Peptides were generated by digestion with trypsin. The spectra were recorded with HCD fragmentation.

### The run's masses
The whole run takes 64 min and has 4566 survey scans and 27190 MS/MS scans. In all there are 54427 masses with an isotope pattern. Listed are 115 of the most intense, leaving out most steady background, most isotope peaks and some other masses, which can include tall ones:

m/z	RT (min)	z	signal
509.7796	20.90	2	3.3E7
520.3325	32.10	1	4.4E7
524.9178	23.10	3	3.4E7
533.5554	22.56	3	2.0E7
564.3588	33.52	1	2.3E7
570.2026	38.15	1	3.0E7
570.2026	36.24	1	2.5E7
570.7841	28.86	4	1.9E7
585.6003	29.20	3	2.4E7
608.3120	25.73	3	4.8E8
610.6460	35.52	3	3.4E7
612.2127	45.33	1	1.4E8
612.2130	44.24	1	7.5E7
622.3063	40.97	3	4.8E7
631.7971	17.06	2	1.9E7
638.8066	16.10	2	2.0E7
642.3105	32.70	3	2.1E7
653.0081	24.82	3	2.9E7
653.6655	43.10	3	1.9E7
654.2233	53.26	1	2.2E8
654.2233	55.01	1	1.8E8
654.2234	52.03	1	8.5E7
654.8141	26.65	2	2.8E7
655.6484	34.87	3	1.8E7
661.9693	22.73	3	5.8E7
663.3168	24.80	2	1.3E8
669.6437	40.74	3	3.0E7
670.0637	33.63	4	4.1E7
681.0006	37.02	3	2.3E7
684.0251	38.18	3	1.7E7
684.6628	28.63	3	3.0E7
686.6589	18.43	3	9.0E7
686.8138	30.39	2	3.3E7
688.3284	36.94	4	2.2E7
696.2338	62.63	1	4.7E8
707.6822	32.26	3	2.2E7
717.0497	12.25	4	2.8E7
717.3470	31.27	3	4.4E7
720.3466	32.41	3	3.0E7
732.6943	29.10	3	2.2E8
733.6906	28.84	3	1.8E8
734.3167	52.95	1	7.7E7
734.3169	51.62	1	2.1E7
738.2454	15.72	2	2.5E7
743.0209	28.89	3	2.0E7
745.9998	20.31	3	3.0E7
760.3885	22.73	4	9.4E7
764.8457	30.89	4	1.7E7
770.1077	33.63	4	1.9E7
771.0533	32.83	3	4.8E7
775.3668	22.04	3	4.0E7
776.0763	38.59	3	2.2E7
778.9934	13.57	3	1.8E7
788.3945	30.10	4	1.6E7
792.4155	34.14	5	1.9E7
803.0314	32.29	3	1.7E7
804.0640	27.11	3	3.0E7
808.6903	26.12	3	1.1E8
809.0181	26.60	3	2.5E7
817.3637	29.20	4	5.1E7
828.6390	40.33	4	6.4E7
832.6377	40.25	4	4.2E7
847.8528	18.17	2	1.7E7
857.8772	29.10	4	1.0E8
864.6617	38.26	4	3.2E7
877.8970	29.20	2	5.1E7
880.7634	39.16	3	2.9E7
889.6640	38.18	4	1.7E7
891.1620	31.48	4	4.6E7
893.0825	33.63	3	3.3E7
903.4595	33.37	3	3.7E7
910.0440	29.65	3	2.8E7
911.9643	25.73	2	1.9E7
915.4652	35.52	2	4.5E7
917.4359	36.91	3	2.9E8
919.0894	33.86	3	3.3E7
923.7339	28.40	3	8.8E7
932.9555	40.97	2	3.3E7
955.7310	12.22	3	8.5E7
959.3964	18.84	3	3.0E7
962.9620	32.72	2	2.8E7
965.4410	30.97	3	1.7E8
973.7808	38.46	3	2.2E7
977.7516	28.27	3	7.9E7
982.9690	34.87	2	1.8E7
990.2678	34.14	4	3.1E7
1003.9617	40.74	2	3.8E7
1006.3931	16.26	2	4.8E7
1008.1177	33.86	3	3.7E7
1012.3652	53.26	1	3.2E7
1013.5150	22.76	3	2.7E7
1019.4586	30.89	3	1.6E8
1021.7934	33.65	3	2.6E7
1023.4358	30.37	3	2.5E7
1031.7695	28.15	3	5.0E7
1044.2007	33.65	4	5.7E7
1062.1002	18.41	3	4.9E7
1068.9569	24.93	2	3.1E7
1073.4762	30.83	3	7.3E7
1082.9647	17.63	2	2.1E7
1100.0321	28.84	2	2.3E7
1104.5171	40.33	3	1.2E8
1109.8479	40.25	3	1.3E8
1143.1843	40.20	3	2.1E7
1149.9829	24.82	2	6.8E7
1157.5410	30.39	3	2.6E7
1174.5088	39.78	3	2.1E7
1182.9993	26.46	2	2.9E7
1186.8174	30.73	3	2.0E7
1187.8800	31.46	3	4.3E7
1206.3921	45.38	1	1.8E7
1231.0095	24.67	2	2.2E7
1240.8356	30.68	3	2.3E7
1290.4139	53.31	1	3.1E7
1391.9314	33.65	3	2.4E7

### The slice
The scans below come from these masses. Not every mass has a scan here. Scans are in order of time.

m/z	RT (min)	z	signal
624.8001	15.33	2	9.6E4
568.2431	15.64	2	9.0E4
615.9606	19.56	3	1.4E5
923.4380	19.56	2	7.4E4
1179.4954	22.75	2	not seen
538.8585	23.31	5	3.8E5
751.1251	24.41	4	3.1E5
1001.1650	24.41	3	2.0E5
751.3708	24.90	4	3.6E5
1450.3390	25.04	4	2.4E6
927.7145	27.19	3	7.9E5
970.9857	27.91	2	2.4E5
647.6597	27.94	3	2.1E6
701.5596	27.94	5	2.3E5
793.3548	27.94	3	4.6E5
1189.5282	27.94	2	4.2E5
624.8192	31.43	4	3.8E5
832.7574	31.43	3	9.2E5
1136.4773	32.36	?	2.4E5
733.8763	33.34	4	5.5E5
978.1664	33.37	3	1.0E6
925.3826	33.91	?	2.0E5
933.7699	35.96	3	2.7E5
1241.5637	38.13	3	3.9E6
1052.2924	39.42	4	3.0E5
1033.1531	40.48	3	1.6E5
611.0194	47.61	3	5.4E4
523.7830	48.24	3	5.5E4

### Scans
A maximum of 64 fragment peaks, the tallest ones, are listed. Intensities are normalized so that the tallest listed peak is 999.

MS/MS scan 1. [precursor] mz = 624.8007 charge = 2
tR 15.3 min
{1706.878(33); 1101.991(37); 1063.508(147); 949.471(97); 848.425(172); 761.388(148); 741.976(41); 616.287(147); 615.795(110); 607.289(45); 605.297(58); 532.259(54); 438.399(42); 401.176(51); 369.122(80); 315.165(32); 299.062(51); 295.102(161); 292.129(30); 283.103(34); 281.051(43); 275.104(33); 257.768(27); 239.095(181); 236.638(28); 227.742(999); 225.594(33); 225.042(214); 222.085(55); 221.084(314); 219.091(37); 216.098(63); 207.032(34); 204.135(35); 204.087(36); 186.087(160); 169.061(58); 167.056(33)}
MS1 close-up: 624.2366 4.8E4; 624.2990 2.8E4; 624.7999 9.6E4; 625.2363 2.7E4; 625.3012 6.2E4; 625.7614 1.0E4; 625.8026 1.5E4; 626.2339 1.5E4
Possible identities:
1. GQNTSGVNTGSAR [90%]
Explained peaks:
| m/z | ion |
|---|---|
| 605.297 | y6 |
| 761.388 | y8 |
| 848.425 | y9 |
| 949.471 | y10 |
| 1063.508 | y11 |
| 532.259 | y11(2+) |
| 186.087 | b2 |
| 401.176 | b4 |
| 169.061 | b2-NH3 |
| 283.103 | b3-NH3 |
| 615.795 | p-H2O(2+) |
| 616.287 | p-NH3(2+) |
| 216.098 | int. GSA |
| 315.165 | int. VNT |

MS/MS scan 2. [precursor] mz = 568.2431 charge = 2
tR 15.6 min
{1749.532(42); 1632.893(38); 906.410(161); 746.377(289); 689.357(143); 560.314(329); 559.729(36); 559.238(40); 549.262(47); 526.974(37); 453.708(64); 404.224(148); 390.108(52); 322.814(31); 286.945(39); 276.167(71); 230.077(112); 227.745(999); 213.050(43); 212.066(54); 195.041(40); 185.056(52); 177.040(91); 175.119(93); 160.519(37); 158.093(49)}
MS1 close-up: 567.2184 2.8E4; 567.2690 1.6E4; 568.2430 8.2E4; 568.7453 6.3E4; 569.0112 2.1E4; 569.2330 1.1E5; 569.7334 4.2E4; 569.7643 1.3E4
Possible identities:
1. DNC(cam)GEGVQTR [99%]
Explained peaks:
| m/z | ion |
|---|---|
| 175.119 | y1 |
| 276.167 | y2 |
| 404.224 | y3 |
| 560.314 | y5 |
| 689.357 | y6 |
| 746.377 | y7 |
| 906.410 | y8 |
| 453.708 | y8(2+) |
| 230.077 | b2 |
| 390.108 | b3 |
| 158.093 | y1-NH3 |
| 212.066 | b2-H2O |
| 213.050 | b2-NH3 |
| 559.238 | p-H2O(2+) |
| 559.729 | p-NH3(2+) |

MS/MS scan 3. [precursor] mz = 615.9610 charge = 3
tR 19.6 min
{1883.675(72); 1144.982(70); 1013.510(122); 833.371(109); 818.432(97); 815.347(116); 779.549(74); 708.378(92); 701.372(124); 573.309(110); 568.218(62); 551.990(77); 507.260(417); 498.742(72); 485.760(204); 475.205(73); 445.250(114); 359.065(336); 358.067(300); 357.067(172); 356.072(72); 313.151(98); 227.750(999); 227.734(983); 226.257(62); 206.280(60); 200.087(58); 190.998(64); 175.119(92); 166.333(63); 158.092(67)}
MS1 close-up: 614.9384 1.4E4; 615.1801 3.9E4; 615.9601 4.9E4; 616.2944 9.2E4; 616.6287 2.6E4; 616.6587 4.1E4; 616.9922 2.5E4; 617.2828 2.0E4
Possible identities:
1. SGSETQGSVPSQQQGVGGR [90%]
Explained peaks:
| m/z | ion |
|---|---|
| 175.119 | y1 |
| 445.250 | y5 |
| 573.309 | y6 |
| 701.372 | y7 |
| 1013.510 | y10 |
| 507.260 | y10(2+) |
| 833.371 | b9 |
| 158.092 | y1-NH3 |
| 498.742 | y10-NH3(2+) |
| 815.347 | b9-H2O |
| 313.151 | int. PSQ |

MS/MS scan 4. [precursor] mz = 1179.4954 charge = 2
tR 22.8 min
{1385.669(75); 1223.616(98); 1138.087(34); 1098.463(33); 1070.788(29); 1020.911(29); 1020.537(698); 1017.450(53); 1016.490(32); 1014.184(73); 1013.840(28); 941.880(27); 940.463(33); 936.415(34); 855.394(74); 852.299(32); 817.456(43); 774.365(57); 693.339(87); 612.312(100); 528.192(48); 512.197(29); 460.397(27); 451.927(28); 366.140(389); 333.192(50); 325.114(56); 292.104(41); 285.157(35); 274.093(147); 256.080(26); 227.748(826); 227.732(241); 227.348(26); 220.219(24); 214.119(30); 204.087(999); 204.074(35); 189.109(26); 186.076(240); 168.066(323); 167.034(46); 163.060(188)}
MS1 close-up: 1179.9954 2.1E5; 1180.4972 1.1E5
Possible identities:
1. VNATVWK carrying about 1541 Da of N-glycan of unsettled composition [90%]
Explained peaks:
| m/z | ion |
|---|---|
| 333.192 | y2 |
| 214.119 | b2 |
| 285.157 | b3 |
| 168.066 | oxonium HexNAc-2H2O |
| 186.076 | oxonium HexNAc-H2O |
| 204.087 | oxonium HexNAc |
| 366.140 | oxonium HexHexNAc |
| 528.192 | oxonium Hex2HexNAc |
| 612.312 | Y2(2+) |
| 693.339 | Y3(2+) |
| 774.365 | Y4(2+) |
| 817.456 | Y0 |
| 855.394 | Y5(2+) |
| 1020.537 | Y1 |
| 1223.616 | Y2 |
| 1385.669 | Y3 |

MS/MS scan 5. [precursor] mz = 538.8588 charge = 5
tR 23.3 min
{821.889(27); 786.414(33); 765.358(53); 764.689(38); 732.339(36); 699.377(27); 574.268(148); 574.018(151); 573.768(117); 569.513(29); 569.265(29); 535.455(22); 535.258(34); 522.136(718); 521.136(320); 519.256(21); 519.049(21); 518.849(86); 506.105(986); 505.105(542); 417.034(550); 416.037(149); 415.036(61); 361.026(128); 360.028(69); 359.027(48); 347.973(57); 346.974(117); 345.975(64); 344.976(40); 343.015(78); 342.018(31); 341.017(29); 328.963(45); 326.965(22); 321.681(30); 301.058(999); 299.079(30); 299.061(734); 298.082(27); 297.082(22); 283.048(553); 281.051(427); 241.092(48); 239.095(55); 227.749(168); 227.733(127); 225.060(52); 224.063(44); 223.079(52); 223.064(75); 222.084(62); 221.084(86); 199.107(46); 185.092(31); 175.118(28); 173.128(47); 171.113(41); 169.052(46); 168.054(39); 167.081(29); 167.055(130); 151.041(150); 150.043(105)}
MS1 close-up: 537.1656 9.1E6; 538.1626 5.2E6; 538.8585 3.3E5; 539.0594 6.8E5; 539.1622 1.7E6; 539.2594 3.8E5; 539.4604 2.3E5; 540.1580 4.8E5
Possible identities:
1. TPSLPN(deam)GTAAHGGPEQHGGHSGPELQR [65%]
2. something unlisted [35%]
Explained peaks:
| m/z | ion |
|---|---|
| 175.118 | y1 |
| 321.681 | y5(2+) |
| 699.377 | y6 |
| 786.414 | y7 |
| 519.256 | y10(2+) |
| 821.889 | y16(2+) |
| 732.339 | y22(3+) |
| 764.689 | y23(3+) |
| 199.107 | b2 |
| 171.113 | a2 |
| 535.258 | p-H2O(5+) |
| 535.455 | p-NH3(5+) |

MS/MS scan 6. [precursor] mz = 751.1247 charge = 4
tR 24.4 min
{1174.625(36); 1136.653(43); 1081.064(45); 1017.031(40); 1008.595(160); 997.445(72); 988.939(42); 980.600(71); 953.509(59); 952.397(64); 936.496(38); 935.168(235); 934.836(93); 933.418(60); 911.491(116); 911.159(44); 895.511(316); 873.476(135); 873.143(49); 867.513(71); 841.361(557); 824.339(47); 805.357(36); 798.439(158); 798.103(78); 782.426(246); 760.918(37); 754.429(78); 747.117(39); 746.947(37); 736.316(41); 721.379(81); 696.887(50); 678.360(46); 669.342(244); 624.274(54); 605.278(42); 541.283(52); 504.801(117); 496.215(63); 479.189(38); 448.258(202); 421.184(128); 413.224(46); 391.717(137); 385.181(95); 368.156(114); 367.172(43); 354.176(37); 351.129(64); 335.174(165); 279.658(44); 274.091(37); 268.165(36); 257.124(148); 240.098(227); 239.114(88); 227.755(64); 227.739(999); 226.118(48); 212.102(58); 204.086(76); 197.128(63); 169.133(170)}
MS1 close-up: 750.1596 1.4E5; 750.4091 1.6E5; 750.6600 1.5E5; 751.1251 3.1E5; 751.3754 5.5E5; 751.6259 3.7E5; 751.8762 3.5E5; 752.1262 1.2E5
Possible identities:
1. RQQQQLLIQQQQQQQQQPQQNHMS [90%]
Explained peaks:
| m/z | ion |
|---|---|
| 841.361 | y7 |
| 421.184 | y7(2+) |
| 805.357 | y13(2+) |
| 933.418 | y15(2+) |
| 997.445 | y16(2+) |
| 413.224 | b3 |
| 541.283 | b4 |
| 669.342 | b5 |
| 335.174 | b5(2+) |
| 782.426 | b6 |
| 391.717 | b6(2+) |
| 895.511 | b7 |
| 448.258 | b7(2+) |
| 1008.595 | b8 |
| 504.801 | b8(2+) |
| 1136.653 | b9 |
| 696.887 | b11(2+) |
| 760.918 | b12(2+) |
| 1017.031 | b16(2+) |
| 1081.064 | b17(2+) |
| 824.339 | y7-NH3 |
| 952.397 | y8-NH3 |
| 988.939 | y16-NH3(2+) |
| 754.429 | a6 |
| 867.513 | a7 |
| 980.600 | a8 |
| 226.118 | int. QP |
| 257.124 | int. QQ |
| 354.176 | int. QQP |
| 385.181 | int. QQQ |
| 605.278 | int. PQQNH |
| 736.316 | int. PQQNHM |

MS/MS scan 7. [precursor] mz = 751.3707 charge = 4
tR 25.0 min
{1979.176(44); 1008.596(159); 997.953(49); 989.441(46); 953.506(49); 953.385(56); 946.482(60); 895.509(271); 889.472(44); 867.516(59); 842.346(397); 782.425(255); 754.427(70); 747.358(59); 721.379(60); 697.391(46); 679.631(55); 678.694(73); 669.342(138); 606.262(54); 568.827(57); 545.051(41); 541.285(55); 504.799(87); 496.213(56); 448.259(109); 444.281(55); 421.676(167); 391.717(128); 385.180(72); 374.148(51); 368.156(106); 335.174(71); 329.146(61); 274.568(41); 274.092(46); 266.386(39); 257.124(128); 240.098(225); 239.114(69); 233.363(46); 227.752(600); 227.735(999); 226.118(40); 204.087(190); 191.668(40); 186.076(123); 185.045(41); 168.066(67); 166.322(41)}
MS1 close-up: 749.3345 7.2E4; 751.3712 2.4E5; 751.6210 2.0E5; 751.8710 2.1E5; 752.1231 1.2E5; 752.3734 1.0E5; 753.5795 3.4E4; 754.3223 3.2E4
Against scan 6, this peptide measures about 0.98 Da heavier. Recurring here: scan 6's b5, b5(2+), b6, b6(2+), b7, b7(2+), b8 and b8(2+). Moved by the same mass, divided by the ion's charge: scan 6's y7 to 842.346, y7(2+) to 421.676.
Possible identities:
1. RQQQQLLIQQQQQQQQQPQQN(deam)HMS [75%]
2. RQQQQLLIQQQQQQQQQPQQ(deam)NHMS [5%]
3. RQQQQLLIQQQQQQQQQPQ(deam)QNHMS [5%]
Explained peaks (first sequence):
| m/z | ion |
|---|---|
| 374.148 | y3 |
| 842.346 | y7 |
| 421.676 | y7(2+) |
| 541.285 | b4 |
| 669.342 | b5 |
| 335.174 | b5(2+) |
| 782.425 | b6 |
| 391.717 | b6(2+) |
| 895.509 | b7 |
| 448.259 | b7(2+) |
| 1008.596 | b8 |
| 504.799 | b8(2+) |
| 568.827 | b9(2+) |
| 953.385 | y8-NH3 |
| 754.427 | a6 |
| 867.516 | a7 |
| 385.180 | int. QQQ |
| 606.262 | int. PQQN(deam)H |

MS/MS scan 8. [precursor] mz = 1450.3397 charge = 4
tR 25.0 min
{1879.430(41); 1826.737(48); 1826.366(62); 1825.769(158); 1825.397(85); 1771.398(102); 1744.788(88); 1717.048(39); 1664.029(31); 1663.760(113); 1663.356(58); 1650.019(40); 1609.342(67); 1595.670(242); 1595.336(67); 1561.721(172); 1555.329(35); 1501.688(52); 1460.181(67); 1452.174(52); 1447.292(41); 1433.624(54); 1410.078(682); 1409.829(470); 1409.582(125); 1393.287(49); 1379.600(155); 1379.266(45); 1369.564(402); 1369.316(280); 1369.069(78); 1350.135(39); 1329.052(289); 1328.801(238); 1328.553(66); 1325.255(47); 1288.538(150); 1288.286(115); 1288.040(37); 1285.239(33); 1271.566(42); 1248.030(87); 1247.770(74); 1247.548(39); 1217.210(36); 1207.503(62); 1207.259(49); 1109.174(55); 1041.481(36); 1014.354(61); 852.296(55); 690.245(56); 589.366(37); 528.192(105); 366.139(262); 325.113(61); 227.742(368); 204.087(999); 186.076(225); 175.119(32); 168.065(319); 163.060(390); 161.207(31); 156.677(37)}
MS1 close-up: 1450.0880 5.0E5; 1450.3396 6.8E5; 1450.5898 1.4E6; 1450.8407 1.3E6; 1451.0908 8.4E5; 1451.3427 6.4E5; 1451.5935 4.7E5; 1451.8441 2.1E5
Possible identities: unknown

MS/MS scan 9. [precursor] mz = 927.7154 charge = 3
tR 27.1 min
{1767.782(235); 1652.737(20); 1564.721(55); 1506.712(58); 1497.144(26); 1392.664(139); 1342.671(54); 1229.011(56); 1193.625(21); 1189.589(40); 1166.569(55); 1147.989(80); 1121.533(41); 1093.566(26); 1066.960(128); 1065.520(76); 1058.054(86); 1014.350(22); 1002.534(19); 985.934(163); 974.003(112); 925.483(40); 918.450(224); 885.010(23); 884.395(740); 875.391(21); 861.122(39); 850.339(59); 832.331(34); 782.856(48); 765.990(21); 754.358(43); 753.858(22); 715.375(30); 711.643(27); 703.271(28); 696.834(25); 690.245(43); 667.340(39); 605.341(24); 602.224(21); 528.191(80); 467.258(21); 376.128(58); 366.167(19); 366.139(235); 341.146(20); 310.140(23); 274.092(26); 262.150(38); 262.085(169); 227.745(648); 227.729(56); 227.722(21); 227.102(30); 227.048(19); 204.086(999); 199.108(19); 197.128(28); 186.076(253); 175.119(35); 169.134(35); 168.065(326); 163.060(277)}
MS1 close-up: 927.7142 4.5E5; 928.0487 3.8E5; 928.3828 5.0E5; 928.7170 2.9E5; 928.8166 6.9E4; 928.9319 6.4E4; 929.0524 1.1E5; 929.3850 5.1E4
Possible identities:
1. TC(cam)NPETFPLNESR plus an N-glycan near 1216 Da; its composition is open [90%]
Explained peaks:
| m/z | ion |
|---|---|
| 175.119 | y1 |
| 262.150 | y2 |
| 715.375 | y6 |
| 1189.589 | y10 |
| 262.085 | b2 |
| 376.128 | b3 |
| 602.224 | b5 |
| 703.271 | b6 |
| 850.339 | b7 |
| 832.331 | b7-H2O |
| 168.065 | oxonium HexNAc-2H2O |
| 186.076 | oxonium HexNAc-H2O |
| 204.086 | oxonium HexNAc |
| 366.139 | oxonium HexHexNAc |
| 528.191 | oxonium Hex2HexNAc |
| 711.643 | Y3(3+) |
| 782.856 | Y0(2+) |
| 884.395 | Y1(2+) |
| 985.934 | Y2(2+) |
| 1066.960 | Y3(2+) |
| 1147.989 | Y4(2+) |
| 1229.011 | Y5(2+) |
| 1767.782 | Y1 |
| 199.108 | int. PE-CO |
| 227.102 | int. PE |
| 341.146 | int. NPE |

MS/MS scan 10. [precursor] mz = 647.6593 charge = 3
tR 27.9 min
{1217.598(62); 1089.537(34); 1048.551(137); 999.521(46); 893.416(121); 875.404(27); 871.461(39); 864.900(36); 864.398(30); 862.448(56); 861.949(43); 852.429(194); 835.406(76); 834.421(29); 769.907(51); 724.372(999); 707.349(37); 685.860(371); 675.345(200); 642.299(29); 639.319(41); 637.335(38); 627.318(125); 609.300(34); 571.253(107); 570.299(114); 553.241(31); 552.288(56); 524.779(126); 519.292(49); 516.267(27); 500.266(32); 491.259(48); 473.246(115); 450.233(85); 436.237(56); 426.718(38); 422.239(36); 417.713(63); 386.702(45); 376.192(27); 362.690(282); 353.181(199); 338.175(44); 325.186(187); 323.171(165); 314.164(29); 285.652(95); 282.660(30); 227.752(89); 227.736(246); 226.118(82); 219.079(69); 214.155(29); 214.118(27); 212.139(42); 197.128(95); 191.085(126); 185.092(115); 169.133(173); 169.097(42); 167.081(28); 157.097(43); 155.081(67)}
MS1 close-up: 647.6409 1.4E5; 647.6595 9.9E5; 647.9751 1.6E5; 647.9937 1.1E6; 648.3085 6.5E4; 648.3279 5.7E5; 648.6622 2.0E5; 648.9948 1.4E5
Possible identities:
1. SMPSPAPPQPVQPGPPGGSR [99%]
Explained peaks:
| m/z | ion |
|---|---|
| 376.192 | y4 |
| 473.246 | y5 |
| 570.299 | y6 |
| 285.652 | y6(2+) |
| 627.318 | y7 |
| 314.164 | y7(2+) |
| 724.372 | y8 |
| 362.690 | y8(2+) |
| 852.429 | y9 |
| 426.718 | y9(2+) |
| 1048.551 | y11 |
| 524.779 | y11(2+) |
| 637.335 | y13(2+) |
| 685.860 | y14(2+) |
| 769.907 | y16(2+) |
| 861.949 | y18(2+) |
| 219.079 | b2 |
| 571.253 | b6 |
| 893.416 | b9 |
| 1089.537 | b11 |
| 1217.598 | b12 |
| 552.288 | y6-H2O |
| 707.349 | y8-NH3 |
| 834.421 | y9-H2O |
| 835.406 | y9-NH3 |
| 417.713 | y9-H2O(2+) |
| 516.267 | y11-NH3(2+) |
| 553.241 | b6-H2O |
| 875.404 | b9-H2O |
| 191.085 | a2 |
| 155.081 | int. PG |
| 157.097 | int. PS-CO |
| 167.081 | int. PS-H2O |
| 169.097 | int. PA |
| 169.133 | int. PV-CO |
| 185.092 | int. PS |
| 197.128 | int. PV |
| 226.118 | int. PQ |
| 323.171 | int. PPQ |
| 325.186 | int. QPV |
| 353.181 | int. PSPA |
| 422.239 | int. PQPV |
| 450.233 | int. PSPAP |
| 491.259 | int. PAPPQ |
| 519.292 | int. PPQPV |
| 862.448 | y18(2+) M+1 |

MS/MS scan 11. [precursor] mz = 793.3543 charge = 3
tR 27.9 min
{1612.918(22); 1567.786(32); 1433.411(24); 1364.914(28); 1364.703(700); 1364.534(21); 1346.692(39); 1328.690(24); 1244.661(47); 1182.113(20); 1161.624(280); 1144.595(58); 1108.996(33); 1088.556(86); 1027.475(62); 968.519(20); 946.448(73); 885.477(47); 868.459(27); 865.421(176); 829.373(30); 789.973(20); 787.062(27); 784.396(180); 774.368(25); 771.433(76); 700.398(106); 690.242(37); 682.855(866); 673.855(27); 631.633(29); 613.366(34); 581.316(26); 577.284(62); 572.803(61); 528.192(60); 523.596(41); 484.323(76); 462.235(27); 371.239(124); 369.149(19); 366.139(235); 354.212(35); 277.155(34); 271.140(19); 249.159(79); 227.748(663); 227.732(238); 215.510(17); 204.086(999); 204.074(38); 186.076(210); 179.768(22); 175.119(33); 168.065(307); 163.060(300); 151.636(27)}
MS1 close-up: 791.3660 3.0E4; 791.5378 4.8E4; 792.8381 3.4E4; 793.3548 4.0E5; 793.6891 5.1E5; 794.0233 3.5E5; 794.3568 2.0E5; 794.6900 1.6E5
Possible identities:
1. IYN(HexNAc2Hex5)ASELPVR [90%]
Explained peaks:
| m/z | ion |
|---|---|
| 175.119 | y1 |
| 371.239 | y3 |
| 484.323 | y4 |
| 613.366 | y5 |
| 700.398 | y6 |
| 771.433 | y7 |
| 885.477 | y8 |
| 277.155 | b2 |
| 462.235 | b4 |
| 354.212 | y3-NH3 |
| 868.459 | y8-NH3 |
| 774.368 | b7-NH3 |
| 249.159 | a2 |
| 168.065 | oxonium HexNAc-2H2O |
| 186.076 | oxonium HexNAc-H2O |
| 204.086 | oxonium HexNAc |
| 366.139 | oxonium HexHexNAc |
| 528.192 | oxonium Hex2HexNAc |
| 577.284 | Y3(3+) |
| 581.316 | Y0(2+) |
| 682.855 | Y1(2+) |
| 784.396 | Y2(2+) |
| 865.421 | Y3(2+) |
| 946.448 | Y4(2+) |
| 1027.475 | Y5(2+) |
| 1161.624 | Y0 |
| 1364.703 | Y1 |
| 1567.786 | Y2 |

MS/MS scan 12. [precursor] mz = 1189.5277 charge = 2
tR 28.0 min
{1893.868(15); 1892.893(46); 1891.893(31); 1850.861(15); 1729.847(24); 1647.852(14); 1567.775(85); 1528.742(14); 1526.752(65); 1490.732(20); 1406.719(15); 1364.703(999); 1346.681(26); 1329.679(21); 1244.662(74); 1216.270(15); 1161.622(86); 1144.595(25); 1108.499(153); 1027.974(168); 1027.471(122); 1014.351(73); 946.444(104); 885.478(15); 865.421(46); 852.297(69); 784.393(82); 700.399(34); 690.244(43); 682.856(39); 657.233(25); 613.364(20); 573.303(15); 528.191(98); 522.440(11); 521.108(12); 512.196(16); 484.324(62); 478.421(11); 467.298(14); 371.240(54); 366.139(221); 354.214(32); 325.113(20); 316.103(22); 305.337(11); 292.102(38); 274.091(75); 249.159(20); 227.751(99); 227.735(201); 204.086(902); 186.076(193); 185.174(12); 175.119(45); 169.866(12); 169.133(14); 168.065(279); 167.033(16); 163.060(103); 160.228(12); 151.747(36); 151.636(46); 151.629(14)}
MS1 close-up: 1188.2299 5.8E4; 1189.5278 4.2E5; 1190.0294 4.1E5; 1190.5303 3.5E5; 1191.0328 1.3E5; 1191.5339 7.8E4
Possible identities:
1. IYNASELPVR, glycosylated (about 1216 Da of glycan, composition uncertain) [90%]
Explained peaks:
| m/z | ion |
|---|---|
| 175.119 | y1 |
| 371.240 | y3 |
| 484.324 | y4 |
| 613.364 | y5 |
| 700.399 | y6 |
| 885.478 | y8 |
| 354.214 | y3-NH3 |
| 467.298 | y4-NH3 |
| 249.159 | a2 |
| 168.065 | oxonium HexNAc-2H2O |
| 186.076 | oxonium HexNAc-H2O |
| 204.086 | oxonium HexNAc |
| 366.139 | oxonium HexHexNAc |
| 528.191 | oxonium Hex2HexNAc |
| 682.856 | Y1(2+) |
| 784.393 | Y2(2+) |
| 865.421 | Y3(2+) |
| 946.444 | Y4(2+) |
| 1027.471 | Y5(2+) |
| 1161.622 | Y0 |
| 1364.703 | Y1 |
| 1567.775 | Y2 |
| 1729.847 | Y3 |
| 1891.893 | Y4 |
| 1027.974 | Y5(2+) M+1 |
| 1892.893 | Y4 M+1 |

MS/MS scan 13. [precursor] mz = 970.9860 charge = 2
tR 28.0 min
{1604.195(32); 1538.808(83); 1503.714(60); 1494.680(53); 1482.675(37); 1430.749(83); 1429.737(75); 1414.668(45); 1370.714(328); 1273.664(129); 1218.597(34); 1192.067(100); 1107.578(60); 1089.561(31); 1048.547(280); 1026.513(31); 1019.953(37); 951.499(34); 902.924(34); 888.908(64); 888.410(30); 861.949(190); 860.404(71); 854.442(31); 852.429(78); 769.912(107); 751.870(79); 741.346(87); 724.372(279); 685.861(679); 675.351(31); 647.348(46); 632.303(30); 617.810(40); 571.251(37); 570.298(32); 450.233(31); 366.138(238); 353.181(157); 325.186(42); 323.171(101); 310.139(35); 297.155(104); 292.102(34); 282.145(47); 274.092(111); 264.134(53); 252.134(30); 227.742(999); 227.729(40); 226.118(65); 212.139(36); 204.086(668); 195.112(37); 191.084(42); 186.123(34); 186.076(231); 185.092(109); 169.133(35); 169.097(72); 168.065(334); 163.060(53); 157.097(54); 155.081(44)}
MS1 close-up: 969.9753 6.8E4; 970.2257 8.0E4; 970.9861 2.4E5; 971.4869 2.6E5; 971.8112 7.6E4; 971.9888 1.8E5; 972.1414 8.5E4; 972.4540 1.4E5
The same neutral mass as scan 10, in a different charge state and at about the same time. Shared peaks include scan 10's b6, y6, y8, y9, y11, y14(2+), y16(2+) and y18(2+).
Possible identities:
1. SMPSPAPPQPVQPGPPGGSR [90%]
Explained peaks:
| m/z | ion |
|---|---|
| 570.298 | y6 |
| 724.372 | y8 |
| 852.429 | y9 |
| 951.499 | y10 |
| 1048.547 | y11 |
| 1273.664 | y13 |
| 1370.714 | y14 |
| 685.861 | y14(2+) |
| 1538.808 | y16 |
| 769.912 | y16(2+) |
| 861.949 | y18(2+) |
| 571.251 | b6 |
| 191.084 | a2 |
| 252.134 | int. PGP |
| 264.134 | int. PSP-H2O |
| 282.145 | int. PSP |
| 323.171 | int. PPQ |
| 325.186 | int. QPV |
| 353.181 | int. PSPA |
| 450.233 | int. PSPAP |
| 647.348 | int. PPQPVQ |

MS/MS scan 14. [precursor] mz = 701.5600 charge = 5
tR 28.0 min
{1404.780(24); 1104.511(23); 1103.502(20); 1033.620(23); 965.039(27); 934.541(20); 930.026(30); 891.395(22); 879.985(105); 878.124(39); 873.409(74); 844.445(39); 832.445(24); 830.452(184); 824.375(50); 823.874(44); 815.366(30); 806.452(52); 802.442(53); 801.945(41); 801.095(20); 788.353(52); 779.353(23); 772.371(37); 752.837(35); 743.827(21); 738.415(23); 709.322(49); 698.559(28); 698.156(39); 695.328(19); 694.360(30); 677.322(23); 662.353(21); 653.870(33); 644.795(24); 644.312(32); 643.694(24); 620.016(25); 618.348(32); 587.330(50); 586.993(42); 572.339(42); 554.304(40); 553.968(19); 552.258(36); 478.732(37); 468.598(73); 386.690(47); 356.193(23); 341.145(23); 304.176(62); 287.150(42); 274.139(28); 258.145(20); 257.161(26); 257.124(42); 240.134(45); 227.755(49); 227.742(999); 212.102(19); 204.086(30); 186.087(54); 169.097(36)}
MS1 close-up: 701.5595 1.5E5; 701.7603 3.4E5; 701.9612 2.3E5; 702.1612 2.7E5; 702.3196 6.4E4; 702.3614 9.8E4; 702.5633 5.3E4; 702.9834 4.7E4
Possible identities:
1. FRPENQTTEGQESAAVVGGAAPAAMVKPHPTVQK [99%]
Explained peaks:
| m/z | ion |
|---|---|
| 572.339 | y5 |
| 806.452 | y7 |
| 934.541 | y8 |
| 1033.620 | y9 |
| 618.348 | y11(2+) |
| 653.870 | y12(2+) |
| 468.598 | y13(3+) |
| 801.945 | y16(2+) |
| 830.452 | y17(2+) |
| 553.968 | y17(3+) |
| 879.985 | y18(2+) |
| 586.993 | y18(3+) |
| 620.016 | y19(3+) |
| 965.039 | y20(2+) |
| 643.694 | y20(3+) |
| 801.095 | y25(3+) |
| 304.176 | b2 |
| 644.312 | b5 |
| 772.371 | b6 |
| 386.690 | b6(2+) |
| 873.409 | b7 |
| 1103.502 | b9 |
| 552.258 | b9(2+) |
| 644.795 | b11(2+) |
| 709.322 | b12(2+) |
| 752.837 | b13(2+) |
| 788.353 | b14(2+) |
| 823.874 | b15(2+) |
| 257.161 | y2-H2O |
| 258.145 | y2-NH3 |
| 287.150 | b2-NH3 |
| 257.124 | b4-NH3(2+) |
| 478.732 | b8-H2O(2+) |
| 743.827 | b13-H2O(2+) |
| 779.353 | b14-H2O(2+) |
| 815.366 | b15-NH3(2+) |
| 698.156 | p-NH3(5+) |
| 169.097 | int. AP |
| 186.087 | int. GQ |
| 240.134 | int. AAP |
| 341.145 | int. PEN |
| 587.330 | y18(3+) M+1 |
| 802.442 | y16(2+) M+1 |
| 824.375 | b15(2+) M+1 |
| 1104.511 | b9 M+1 |

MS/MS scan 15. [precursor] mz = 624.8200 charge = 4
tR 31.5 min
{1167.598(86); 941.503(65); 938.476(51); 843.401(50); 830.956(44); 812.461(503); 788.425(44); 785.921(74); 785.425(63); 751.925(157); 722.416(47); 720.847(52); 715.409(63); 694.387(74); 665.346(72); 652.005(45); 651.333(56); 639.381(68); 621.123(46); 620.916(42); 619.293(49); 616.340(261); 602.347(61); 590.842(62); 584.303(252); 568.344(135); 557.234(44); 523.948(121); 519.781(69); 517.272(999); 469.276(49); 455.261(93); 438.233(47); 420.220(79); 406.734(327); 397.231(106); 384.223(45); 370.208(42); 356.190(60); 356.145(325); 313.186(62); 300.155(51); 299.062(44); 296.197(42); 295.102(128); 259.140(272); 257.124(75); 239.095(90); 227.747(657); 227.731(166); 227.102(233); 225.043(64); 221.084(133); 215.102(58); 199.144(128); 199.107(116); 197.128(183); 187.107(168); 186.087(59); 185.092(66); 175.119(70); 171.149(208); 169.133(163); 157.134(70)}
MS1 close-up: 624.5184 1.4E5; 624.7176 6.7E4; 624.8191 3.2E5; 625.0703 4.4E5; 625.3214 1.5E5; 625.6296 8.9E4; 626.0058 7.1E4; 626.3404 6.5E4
Possible identities:
1. VVNAAIATASSASGEPEEPVVPSASR [99%]
Explained peaks:
| m/z | ion |
|---|---|
| 175.119 | y1 |
| 420.220 | y4 |
| 517.272 | y5 |
| 259.140 | y5(2+) |
| 616.340 | y6 |
| 715.409 | y7 |
| 812.461 | y8 |
| 406.734 | y8(2+) |
| 941.503 | y9 |
| 1167.598 | y11 |
| 584.303 | y11(2+) |
| 720.847 | y14(2+) |
| 843.401 | y17(2+) |
| 199.144 | b2 |
| 313.186 | b3 |
| 384.223 | b4 |
| 455.261 | b5 |
| 568.344 | b6 |
| 639.381 | b7 |
| 438.233 | b5-NH3 |
| 722.416 | b8-H2O |
| 171.149 | a2 |
| 169.133 | int. PV-CO |
| 185.092 | int. PS |
| 186.087 | int. NA |
| 197.128 | int. PV |
| 199.107 | int. EP-CO |
| 227.102 | int. EP |
| 257.124 | int. NAA |
| 296.197 | int. PVV |
| 356.145 | int. EPE |
| 356.190 | int. VNAA |
| 370.208 | int. NAAI |
| 651.333 | int. PEEPVV |

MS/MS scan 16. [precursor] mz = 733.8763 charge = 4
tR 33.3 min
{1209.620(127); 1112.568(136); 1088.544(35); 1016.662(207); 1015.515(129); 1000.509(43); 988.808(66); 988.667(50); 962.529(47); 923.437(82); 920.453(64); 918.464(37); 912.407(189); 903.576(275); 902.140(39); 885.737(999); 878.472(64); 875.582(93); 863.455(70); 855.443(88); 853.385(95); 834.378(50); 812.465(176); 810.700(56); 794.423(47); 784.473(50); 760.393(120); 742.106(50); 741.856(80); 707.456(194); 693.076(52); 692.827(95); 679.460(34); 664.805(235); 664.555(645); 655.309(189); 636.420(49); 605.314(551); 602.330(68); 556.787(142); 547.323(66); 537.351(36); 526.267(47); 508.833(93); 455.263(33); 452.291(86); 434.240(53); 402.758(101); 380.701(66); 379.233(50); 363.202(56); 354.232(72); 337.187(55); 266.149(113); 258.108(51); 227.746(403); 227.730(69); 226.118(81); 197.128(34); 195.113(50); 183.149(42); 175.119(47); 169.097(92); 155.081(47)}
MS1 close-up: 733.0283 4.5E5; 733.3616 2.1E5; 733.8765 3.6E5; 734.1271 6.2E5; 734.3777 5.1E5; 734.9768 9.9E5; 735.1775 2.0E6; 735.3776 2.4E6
Possible identities:
1. EQPPPAYEPPAPAPAPLPPPSAPSVQSSR [90%]
Explained peaks:
| m/z | ion |
|---|---|
| 175.119 | y1 |
| 760.393 | y7 |
| 380.701 | y7(2+) |
| 918.464 | y9 |
| 1015.515 | y10 |
| 1112.568 | y11 |
| 556.787 | y11(2+) |
| 1209.620 | y12 |
| 605.314 | y12(2+) |
| 794.423 | y16(2+) |
| 878.472 | y18(2+) |
| 258.108 | b2 |
| 912.407 | b8 |
| 266.149 | int. PPA |
| 337.187 | int. PAPA |
| 363.202 | int. PPPA |
| 379.233 | int. PAPL |
| 434.240 | int. PPAPA |
| 526.267 | int. PPPAY |
| 547.323 | int. PAPAPL |
| 655.309 | int. PPPAYE |

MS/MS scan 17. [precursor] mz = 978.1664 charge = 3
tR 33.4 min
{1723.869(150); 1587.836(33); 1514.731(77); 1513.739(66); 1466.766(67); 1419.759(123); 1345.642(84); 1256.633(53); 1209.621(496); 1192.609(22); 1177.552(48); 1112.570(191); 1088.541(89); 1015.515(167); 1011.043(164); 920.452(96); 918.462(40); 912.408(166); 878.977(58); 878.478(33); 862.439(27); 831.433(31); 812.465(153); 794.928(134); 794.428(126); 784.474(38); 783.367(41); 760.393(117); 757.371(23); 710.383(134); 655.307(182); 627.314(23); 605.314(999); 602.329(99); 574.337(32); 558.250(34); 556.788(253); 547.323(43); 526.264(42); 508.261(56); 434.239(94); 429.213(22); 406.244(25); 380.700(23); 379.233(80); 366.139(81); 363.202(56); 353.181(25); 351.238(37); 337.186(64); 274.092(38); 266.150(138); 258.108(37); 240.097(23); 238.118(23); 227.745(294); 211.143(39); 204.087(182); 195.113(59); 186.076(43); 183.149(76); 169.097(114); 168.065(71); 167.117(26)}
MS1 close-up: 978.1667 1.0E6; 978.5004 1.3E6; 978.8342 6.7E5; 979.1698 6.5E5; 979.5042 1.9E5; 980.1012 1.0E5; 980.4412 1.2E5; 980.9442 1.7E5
Same neutral mass as scan 16, in a different charge state and at about the same time. Shared peaks include that scan's y9, y10, y11, y11(2+), y12, y12(2+), y16(2+) and y18(2+).
Possible identities:
1. EQPPPAYEPPAPAPAPLPPPSAPSVQSSR [90%]
Explained peaks:
| m/z | ion |
|---|---|
| 760.393 | y7 |
| 380.700 | y7(2+) |
| 831.433 | y8 |
| 918.462 | y9 |
| 1015.515 | y10 |
| 508.261 | y10(2+) |
| 1112.570 | y11 |
| 556.788 | y11(2+) |
| 1209.621 | y12 |
| 605.314 | y12(2+) |
| 1419.759 | y14 |
| 710.383 | y14(2+) |
| 1587.836 | y16 |
| 794.428 | y16(2+) |
| 878.478 | y18(2+) |
| 1011.043 | y21(2+) |
| 1192.609 | y24(2+) |
| 258.108 | b2 |
| 783.367 | b7 |
| 912.408 | b8 |
| 1177.552 | b11 |
| 1345.642 | b13 |
| 1513.739 | b15 |
| 1723.869 | b17 |
| 240.097 | b2-H2O |
| 167.117 | int. PP-CO |
| 169.097 | int. PA |
| 183.149 | int. PL-CO |
| 195.113 | int. PP |
| 211.143 | int. PL |
| 266.150 | int. PPA |
| 337.186 | int. PAPA |
| 353.181 | int. PPSA |
| 363.202 | int. PPPA |
| 379.233 | int. PAPL |
| 429.213 | int. PPAY |
| 434.239 | int. PPAPA |
| 526.264 | int. PPPAY |
| 547.323 | int. PAPAPL |
| 655.307 | int. PPPAYE |
| 794.928 | y16(2+) M+1 |
| 878.977 | y18(2+) M+1 |
| 1514.731 | b15 M+1 |

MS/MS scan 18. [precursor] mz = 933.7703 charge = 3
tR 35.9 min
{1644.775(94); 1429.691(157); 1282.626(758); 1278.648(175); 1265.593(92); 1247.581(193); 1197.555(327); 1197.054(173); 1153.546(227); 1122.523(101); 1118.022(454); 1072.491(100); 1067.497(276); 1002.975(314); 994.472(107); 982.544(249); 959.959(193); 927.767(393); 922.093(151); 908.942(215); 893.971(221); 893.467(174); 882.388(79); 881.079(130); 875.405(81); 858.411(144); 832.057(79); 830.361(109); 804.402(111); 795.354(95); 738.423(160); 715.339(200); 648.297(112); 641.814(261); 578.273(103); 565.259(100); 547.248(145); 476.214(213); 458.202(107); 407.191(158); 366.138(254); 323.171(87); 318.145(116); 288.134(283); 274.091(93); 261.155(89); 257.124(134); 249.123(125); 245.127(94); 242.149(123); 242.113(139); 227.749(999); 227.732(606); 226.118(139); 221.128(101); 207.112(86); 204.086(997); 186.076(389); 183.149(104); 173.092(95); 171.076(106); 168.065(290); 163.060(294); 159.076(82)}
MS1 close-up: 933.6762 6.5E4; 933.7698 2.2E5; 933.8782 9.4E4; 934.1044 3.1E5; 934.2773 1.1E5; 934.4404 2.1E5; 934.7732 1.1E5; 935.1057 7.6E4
Possible identities:
1. ASFTSATESTTANTFPLLEDHTSENK [99%]
Explained peaks:
| m/z | ion |
|---|---|
| 261.155 | y2 |
| 578.273 | y5 |
| 715.339 | y6 |
| 830.361 | y7 |
| 1072.491 | y9 |
| 1282.626 | y11 |
| 641.814 | y11(2+) |
| 1429.691 | y12 |
| 1644.775 | y14 |
| 858.411 | y15(2+) |
| 908.942 | y16(2+) |
| 1002.975 | y18(2+) |
| 1067.497 | y19(2+) |
| 1118.022 | y20(2+) |
| 1153.546 | y21(2+) |
| 1197.054 | y22(2+) |
| 1247.581 | y23(2+) |
| 832.057 | y23(3+) |
| 881.079 | y24(3+) |
| 159.076 | b2 |
| 407.191 | b4 |
| 565.259 | b6 |
| 795.354 | b8 |
| 882.388 | b9 |
| 1265.593 | y11-NH3 |
| 994.472 | y18-NH3(2+) |
| 288.134 | b3-H2O |
| 476.214 | b5-H2O |
| 547.248 | b6-H2O |
| 648.297 | b7-H2O |
| 927.767 | p-H2O(3+) |
| 173.092 | int. AT |
| 221.128 | int. FT-CO |
| 245.127 | int. FP |
| 249.123 | int. FT |
| 1197.555 | y22(2+) M+1 |

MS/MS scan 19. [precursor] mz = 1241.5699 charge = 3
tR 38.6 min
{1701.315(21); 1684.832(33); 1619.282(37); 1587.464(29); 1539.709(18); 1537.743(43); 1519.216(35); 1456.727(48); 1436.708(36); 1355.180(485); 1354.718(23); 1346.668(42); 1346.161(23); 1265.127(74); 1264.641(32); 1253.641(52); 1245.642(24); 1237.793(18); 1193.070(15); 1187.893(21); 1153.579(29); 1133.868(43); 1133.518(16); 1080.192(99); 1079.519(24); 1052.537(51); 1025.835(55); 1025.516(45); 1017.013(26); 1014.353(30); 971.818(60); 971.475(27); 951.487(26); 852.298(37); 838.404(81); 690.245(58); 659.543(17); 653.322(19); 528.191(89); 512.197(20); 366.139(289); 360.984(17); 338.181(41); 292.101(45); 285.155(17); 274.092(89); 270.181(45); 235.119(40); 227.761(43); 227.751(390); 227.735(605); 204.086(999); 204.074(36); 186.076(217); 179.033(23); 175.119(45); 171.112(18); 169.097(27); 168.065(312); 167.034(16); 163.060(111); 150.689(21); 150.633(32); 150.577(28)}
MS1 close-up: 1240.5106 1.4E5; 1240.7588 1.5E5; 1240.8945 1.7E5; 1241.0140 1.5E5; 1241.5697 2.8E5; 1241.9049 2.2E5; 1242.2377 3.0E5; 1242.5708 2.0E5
Possible identities:
1. GLVMNYPHITNLTTLGQSVEYR carrying about 1216 Da of N-glycan of unsettled composition [90%]
Explained peaks:
| m/z | ion |
|---|---|
| 175.119 | y1 |
| 338.181 | y2 |
| 653.322 | y5 |
| 838.404 | y7 |
| 951.487 | y8 |
| 1052.537 | y9 |
| 1153.579 | y10 |
| 171.112 | b2 |
| 270.181 | b3 |
| 1025.516 | b9 |
| 168.065 | oxonium HexNAc-2H2O |
| 186.076 | oxonium HexNAc-H2O |
| 204.086 | oxonium HexNAc |
| 366.139 | oxonium HexHexNAc |
| 528.191 | oxonium Hex2HexNAc |
| 971.475 | Y2(3+) |
| 1079.519 | Y4(3+) |
| 1133.518 | Y5(3+) |
| 1253.641 | Y0(2+) |
| 1355.180 | Y1(2+) |
| 1456.727 | Y2(2+) |
| 1537.743 | Y3(2+) |
| 235.119 | int. PH |
| 971.818 | Y2(3+) M+1 |

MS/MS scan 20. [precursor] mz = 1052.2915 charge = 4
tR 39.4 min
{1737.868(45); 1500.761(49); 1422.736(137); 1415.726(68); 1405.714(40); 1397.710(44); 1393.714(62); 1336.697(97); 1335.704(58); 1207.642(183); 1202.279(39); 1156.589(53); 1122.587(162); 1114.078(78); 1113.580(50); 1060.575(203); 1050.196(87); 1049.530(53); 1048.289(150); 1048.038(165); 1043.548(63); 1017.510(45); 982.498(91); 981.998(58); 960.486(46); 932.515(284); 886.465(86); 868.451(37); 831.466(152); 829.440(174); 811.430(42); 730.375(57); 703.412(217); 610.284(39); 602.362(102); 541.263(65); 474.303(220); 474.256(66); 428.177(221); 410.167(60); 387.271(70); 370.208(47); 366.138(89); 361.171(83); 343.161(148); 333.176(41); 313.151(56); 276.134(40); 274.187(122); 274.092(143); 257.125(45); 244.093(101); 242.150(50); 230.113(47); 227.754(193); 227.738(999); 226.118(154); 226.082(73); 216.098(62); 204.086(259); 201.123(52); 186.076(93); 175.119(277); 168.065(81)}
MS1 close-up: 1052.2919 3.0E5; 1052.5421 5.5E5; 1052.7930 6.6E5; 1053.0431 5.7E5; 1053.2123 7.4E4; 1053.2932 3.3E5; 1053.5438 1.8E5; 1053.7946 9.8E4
Possible identities:
1. SSSVIQQVGPPLAQGTHSAPTSLPQSDLSQFQTQTQSLVR [99%]
Explained peaks:
| m/z | ion |
|---|---|
| 175.119 | y1 |
| 274.187 | y2 |
| 387.271 | y3 |
| 474.303 | y4 |
| 602.362 | y5 |
| 703.412 | y6 |
| 831.466 | y7 |
| 932.515 | y8 |
| 1060.575 | y9 |
| 1207.642 | y10 |
| 1335.704 | y11 |
| 1422.736 | y12 |
| 1737.868 | y15 |
| 981.998 | y17(2+) |
| 1202.279 | y34(3+) |
| 361.171 | b4 |
| 474.256 | b5 |
| 730.375 | b7 |
| 829.440 | b8 |
| 886.465 | b9 |
| 1122.587 | b23(2+) |
| 1043.548 | y9-NH3 |
| 1405.714 | y12-NH3 |
| 244.093 | b3-H2O |
| 343.161 | b4-H2O |
| 811.430 | b8-H2O |
| 868.451 | b9-H2O |
| 1113.580 | b23-H2O(2+) |
| 1114.078 | b23-NH3(2+) |
| 333.176 | a4 |
| 1048.038 | p-NH3(4+) |
| 201.123 | int. SL |
| 216.098 | int. QS |
| 226.118 | int. PQ |
| 230.113 | int. QT |
| 242.150 | int. IQ |
| 257.125 | int. QQ |
| 276.134 | int. QF |
| 313.151 | int. PQS |
| 370.208 | int. IQQ |
| 428.177 | int. PQSD |
| 541.263 | int. PQSDL |
| 982.498 | y17(2+) M+1 |
| 1048.289 | p-NH3(4+) M+1 |

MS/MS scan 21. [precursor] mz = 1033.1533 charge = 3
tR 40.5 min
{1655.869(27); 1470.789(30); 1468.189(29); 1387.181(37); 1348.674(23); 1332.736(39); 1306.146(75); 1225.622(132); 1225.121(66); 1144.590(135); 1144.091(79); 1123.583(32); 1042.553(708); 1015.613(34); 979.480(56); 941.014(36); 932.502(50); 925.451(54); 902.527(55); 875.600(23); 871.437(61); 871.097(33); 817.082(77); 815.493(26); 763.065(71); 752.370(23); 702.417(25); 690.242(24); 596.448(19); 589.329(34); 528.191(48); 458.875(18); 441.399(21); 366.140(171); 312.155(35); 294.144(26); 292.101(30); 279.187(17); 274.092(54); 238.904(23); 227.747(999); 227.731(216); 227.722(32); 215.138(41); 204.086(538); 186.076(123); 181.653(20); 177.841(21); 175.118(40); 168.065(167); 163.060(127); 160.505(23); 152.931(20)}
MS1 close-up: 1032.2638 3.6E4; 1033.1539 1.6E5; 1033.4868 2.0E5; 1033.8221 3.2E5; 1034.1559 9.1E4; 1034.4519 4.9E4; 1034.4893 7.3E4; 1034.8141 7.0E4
Possible identities:
1. ELSVWHNISIIATEIR plus an N-glycan near 1216 Da; its composition is open [90%]
Explained peaks:
| m/z | ion |
|---|---|
| 175.118 | y1 |
| 589.329 | y5 |
| 702.417 | y6 |
| 815.493 | y7 |
| 902.527 | y8 |
| 1015.613 | y9 |
| 752.370 | b6 |
| 312.155 | b3-H2O |
| 215.138 | a2 |
| 168.065 | oxonium HexNAc-2H2O |
| 186.076 | oxonium HexNAc-H2O |
| 204.086 | oxonium HexNAc |
| 366.140 | oxonium HexHexNAc |
| 528.191 | oxonium Hex2HexNAc |
| 763.065 | Y2(3+) |
| 817.082 | Y3(3+) |
| 871.097 | Y4(3+) |
| 941.014 | Y0(2+) |
| 1042.553 | Y1(2+) |
| 1144.091 | Y2(2+) |
| 1225.121 | Y3(2+) |
| 1306.146 | Y4(2+) |
| 1387.181 | Y5(2+) |
| 871.437 | Y4(3+) M+1 |
| 1144.590 | Y2(2+) M+1 |
| 1225.622 | Y3(2+) M+1 |

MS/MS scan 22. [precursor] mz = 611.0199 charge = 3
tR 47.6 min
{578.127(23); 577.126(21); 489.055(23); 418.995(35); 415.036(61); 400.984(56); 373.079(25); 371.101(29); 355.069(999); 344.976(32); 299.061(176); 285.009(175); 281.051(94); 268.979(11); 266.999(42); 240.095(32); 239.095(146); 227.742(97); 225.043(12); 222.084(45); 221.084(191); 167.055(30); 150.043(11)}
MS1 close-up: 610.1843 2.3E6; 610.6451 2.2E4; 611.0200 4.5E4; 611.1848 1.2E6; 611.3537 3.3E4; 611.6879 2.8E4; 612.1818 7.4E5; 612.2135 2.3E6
Possible identities:
1. GFTLNGAASSLLIIAQVR [60%]
2. something unlisted [40%]
Explained peaks: none made

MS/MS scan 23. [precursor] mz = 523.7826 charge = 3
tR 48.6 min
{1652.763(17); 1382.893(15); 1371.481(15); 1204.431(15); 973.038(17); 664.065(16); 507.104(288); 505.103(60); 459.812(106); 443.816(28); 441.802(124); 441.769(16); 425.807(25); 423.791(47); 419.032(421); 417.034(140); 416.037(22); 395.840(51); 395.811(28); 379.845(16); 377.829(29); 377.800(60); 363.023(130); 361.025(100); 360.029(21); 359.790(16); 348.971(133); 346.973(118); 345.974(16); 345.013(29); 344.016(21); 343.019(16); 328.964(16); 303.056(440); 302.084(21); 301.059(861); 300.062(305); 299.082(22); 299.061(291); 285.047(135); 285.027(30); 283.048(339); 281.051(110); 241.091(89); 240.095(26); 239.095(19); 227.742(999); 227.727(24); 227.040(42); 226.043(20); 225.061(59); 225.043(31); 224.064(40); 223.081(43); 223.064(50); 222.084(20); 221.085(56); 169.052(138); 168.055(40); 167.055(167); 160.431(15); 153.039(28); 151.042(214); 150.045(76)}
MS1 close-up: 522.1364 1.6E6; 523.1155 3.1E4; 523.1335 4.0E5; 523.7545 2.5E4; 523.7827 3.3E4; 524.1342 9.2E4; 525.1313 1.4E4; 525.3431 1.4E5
Possible identities: no reliable match

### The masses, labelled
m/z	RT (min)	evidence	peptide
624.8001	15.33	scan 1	GQNTSGVNTGSAR
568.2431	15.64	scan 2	DNC(cam)GEGVQTR
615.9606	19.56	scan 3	SGSETQGSVPSQQQGVGGR
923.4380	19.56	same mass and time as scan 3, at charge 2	SGSETQGSVPSQQQGVGGR
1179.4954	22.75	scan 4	VNATVWK plus an N-glycan near 1541 Da; its composition is open
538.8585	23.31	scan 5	TPSLPN(deam)GTAAHGGPEQHGGHSGPELQR (uncertain)
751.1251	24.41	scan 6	RQQQQLLIQQQQQQQQQPQQNHMS
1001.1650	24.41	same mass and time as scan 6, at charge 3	RQQQQLLIQQQQQQQQQPQQNHMS
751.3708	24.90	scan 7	RQQQQLLIQQQQQQQQQPQQN(deam)HMS (site uncertain)
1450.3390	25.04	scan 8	unassigned
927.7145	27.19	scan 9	TC(cam)NPETFPLNESR plus an N-glycan near 1216 Da; its composition is open
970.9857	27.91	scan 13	SMPSPAPPQPVQPGPPGGSR
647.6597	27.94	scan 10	SMPSPAPPQPVQPGPPGGSR
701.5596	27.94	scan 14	FRPENQTTEGQESAAVVGGAAPAAMVKPHPTVQK
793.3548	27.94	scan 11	IYN(HexNAc2Hex5)ASELPVR
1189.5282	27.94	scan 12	IYNASELPVR with an N-glycan of about 1216 Da, composition not settled
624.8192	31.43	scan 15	VVNAAIATASSASGEPEEPVVPSASR
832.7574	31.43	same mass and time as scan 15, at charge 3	VVNAAIATASSASGEPEEPVVPSASR
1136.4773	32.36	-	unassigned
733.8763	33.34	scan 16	EQPPPAYEPPAPAPAPLPPPSAPSVQSSR
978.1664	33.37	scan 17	EQPPPAYEPPAPAPAPLPPPSAPSVQSSR
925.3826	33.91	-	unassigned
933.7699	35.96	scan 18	ASFTSATESTTANTFPLLEDHTSENK
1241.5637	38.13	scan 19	GLVMNYPHITNLTTLGQSVEYR plus an N-glycan near 1216 Da; its composition is open
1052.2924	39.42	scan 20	SSSVIQQVGPPLAQGTHSAPTSLPQSDLSQFQTQTQSLVR
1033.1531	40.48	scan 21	ELSVWHNISIIATEIR carrying about 1216 Da of N-glycan of unsettled composition
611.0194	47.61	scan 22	GFTLNGAASSLLIIAQVR (uncertain)
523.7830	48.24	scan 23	unassigned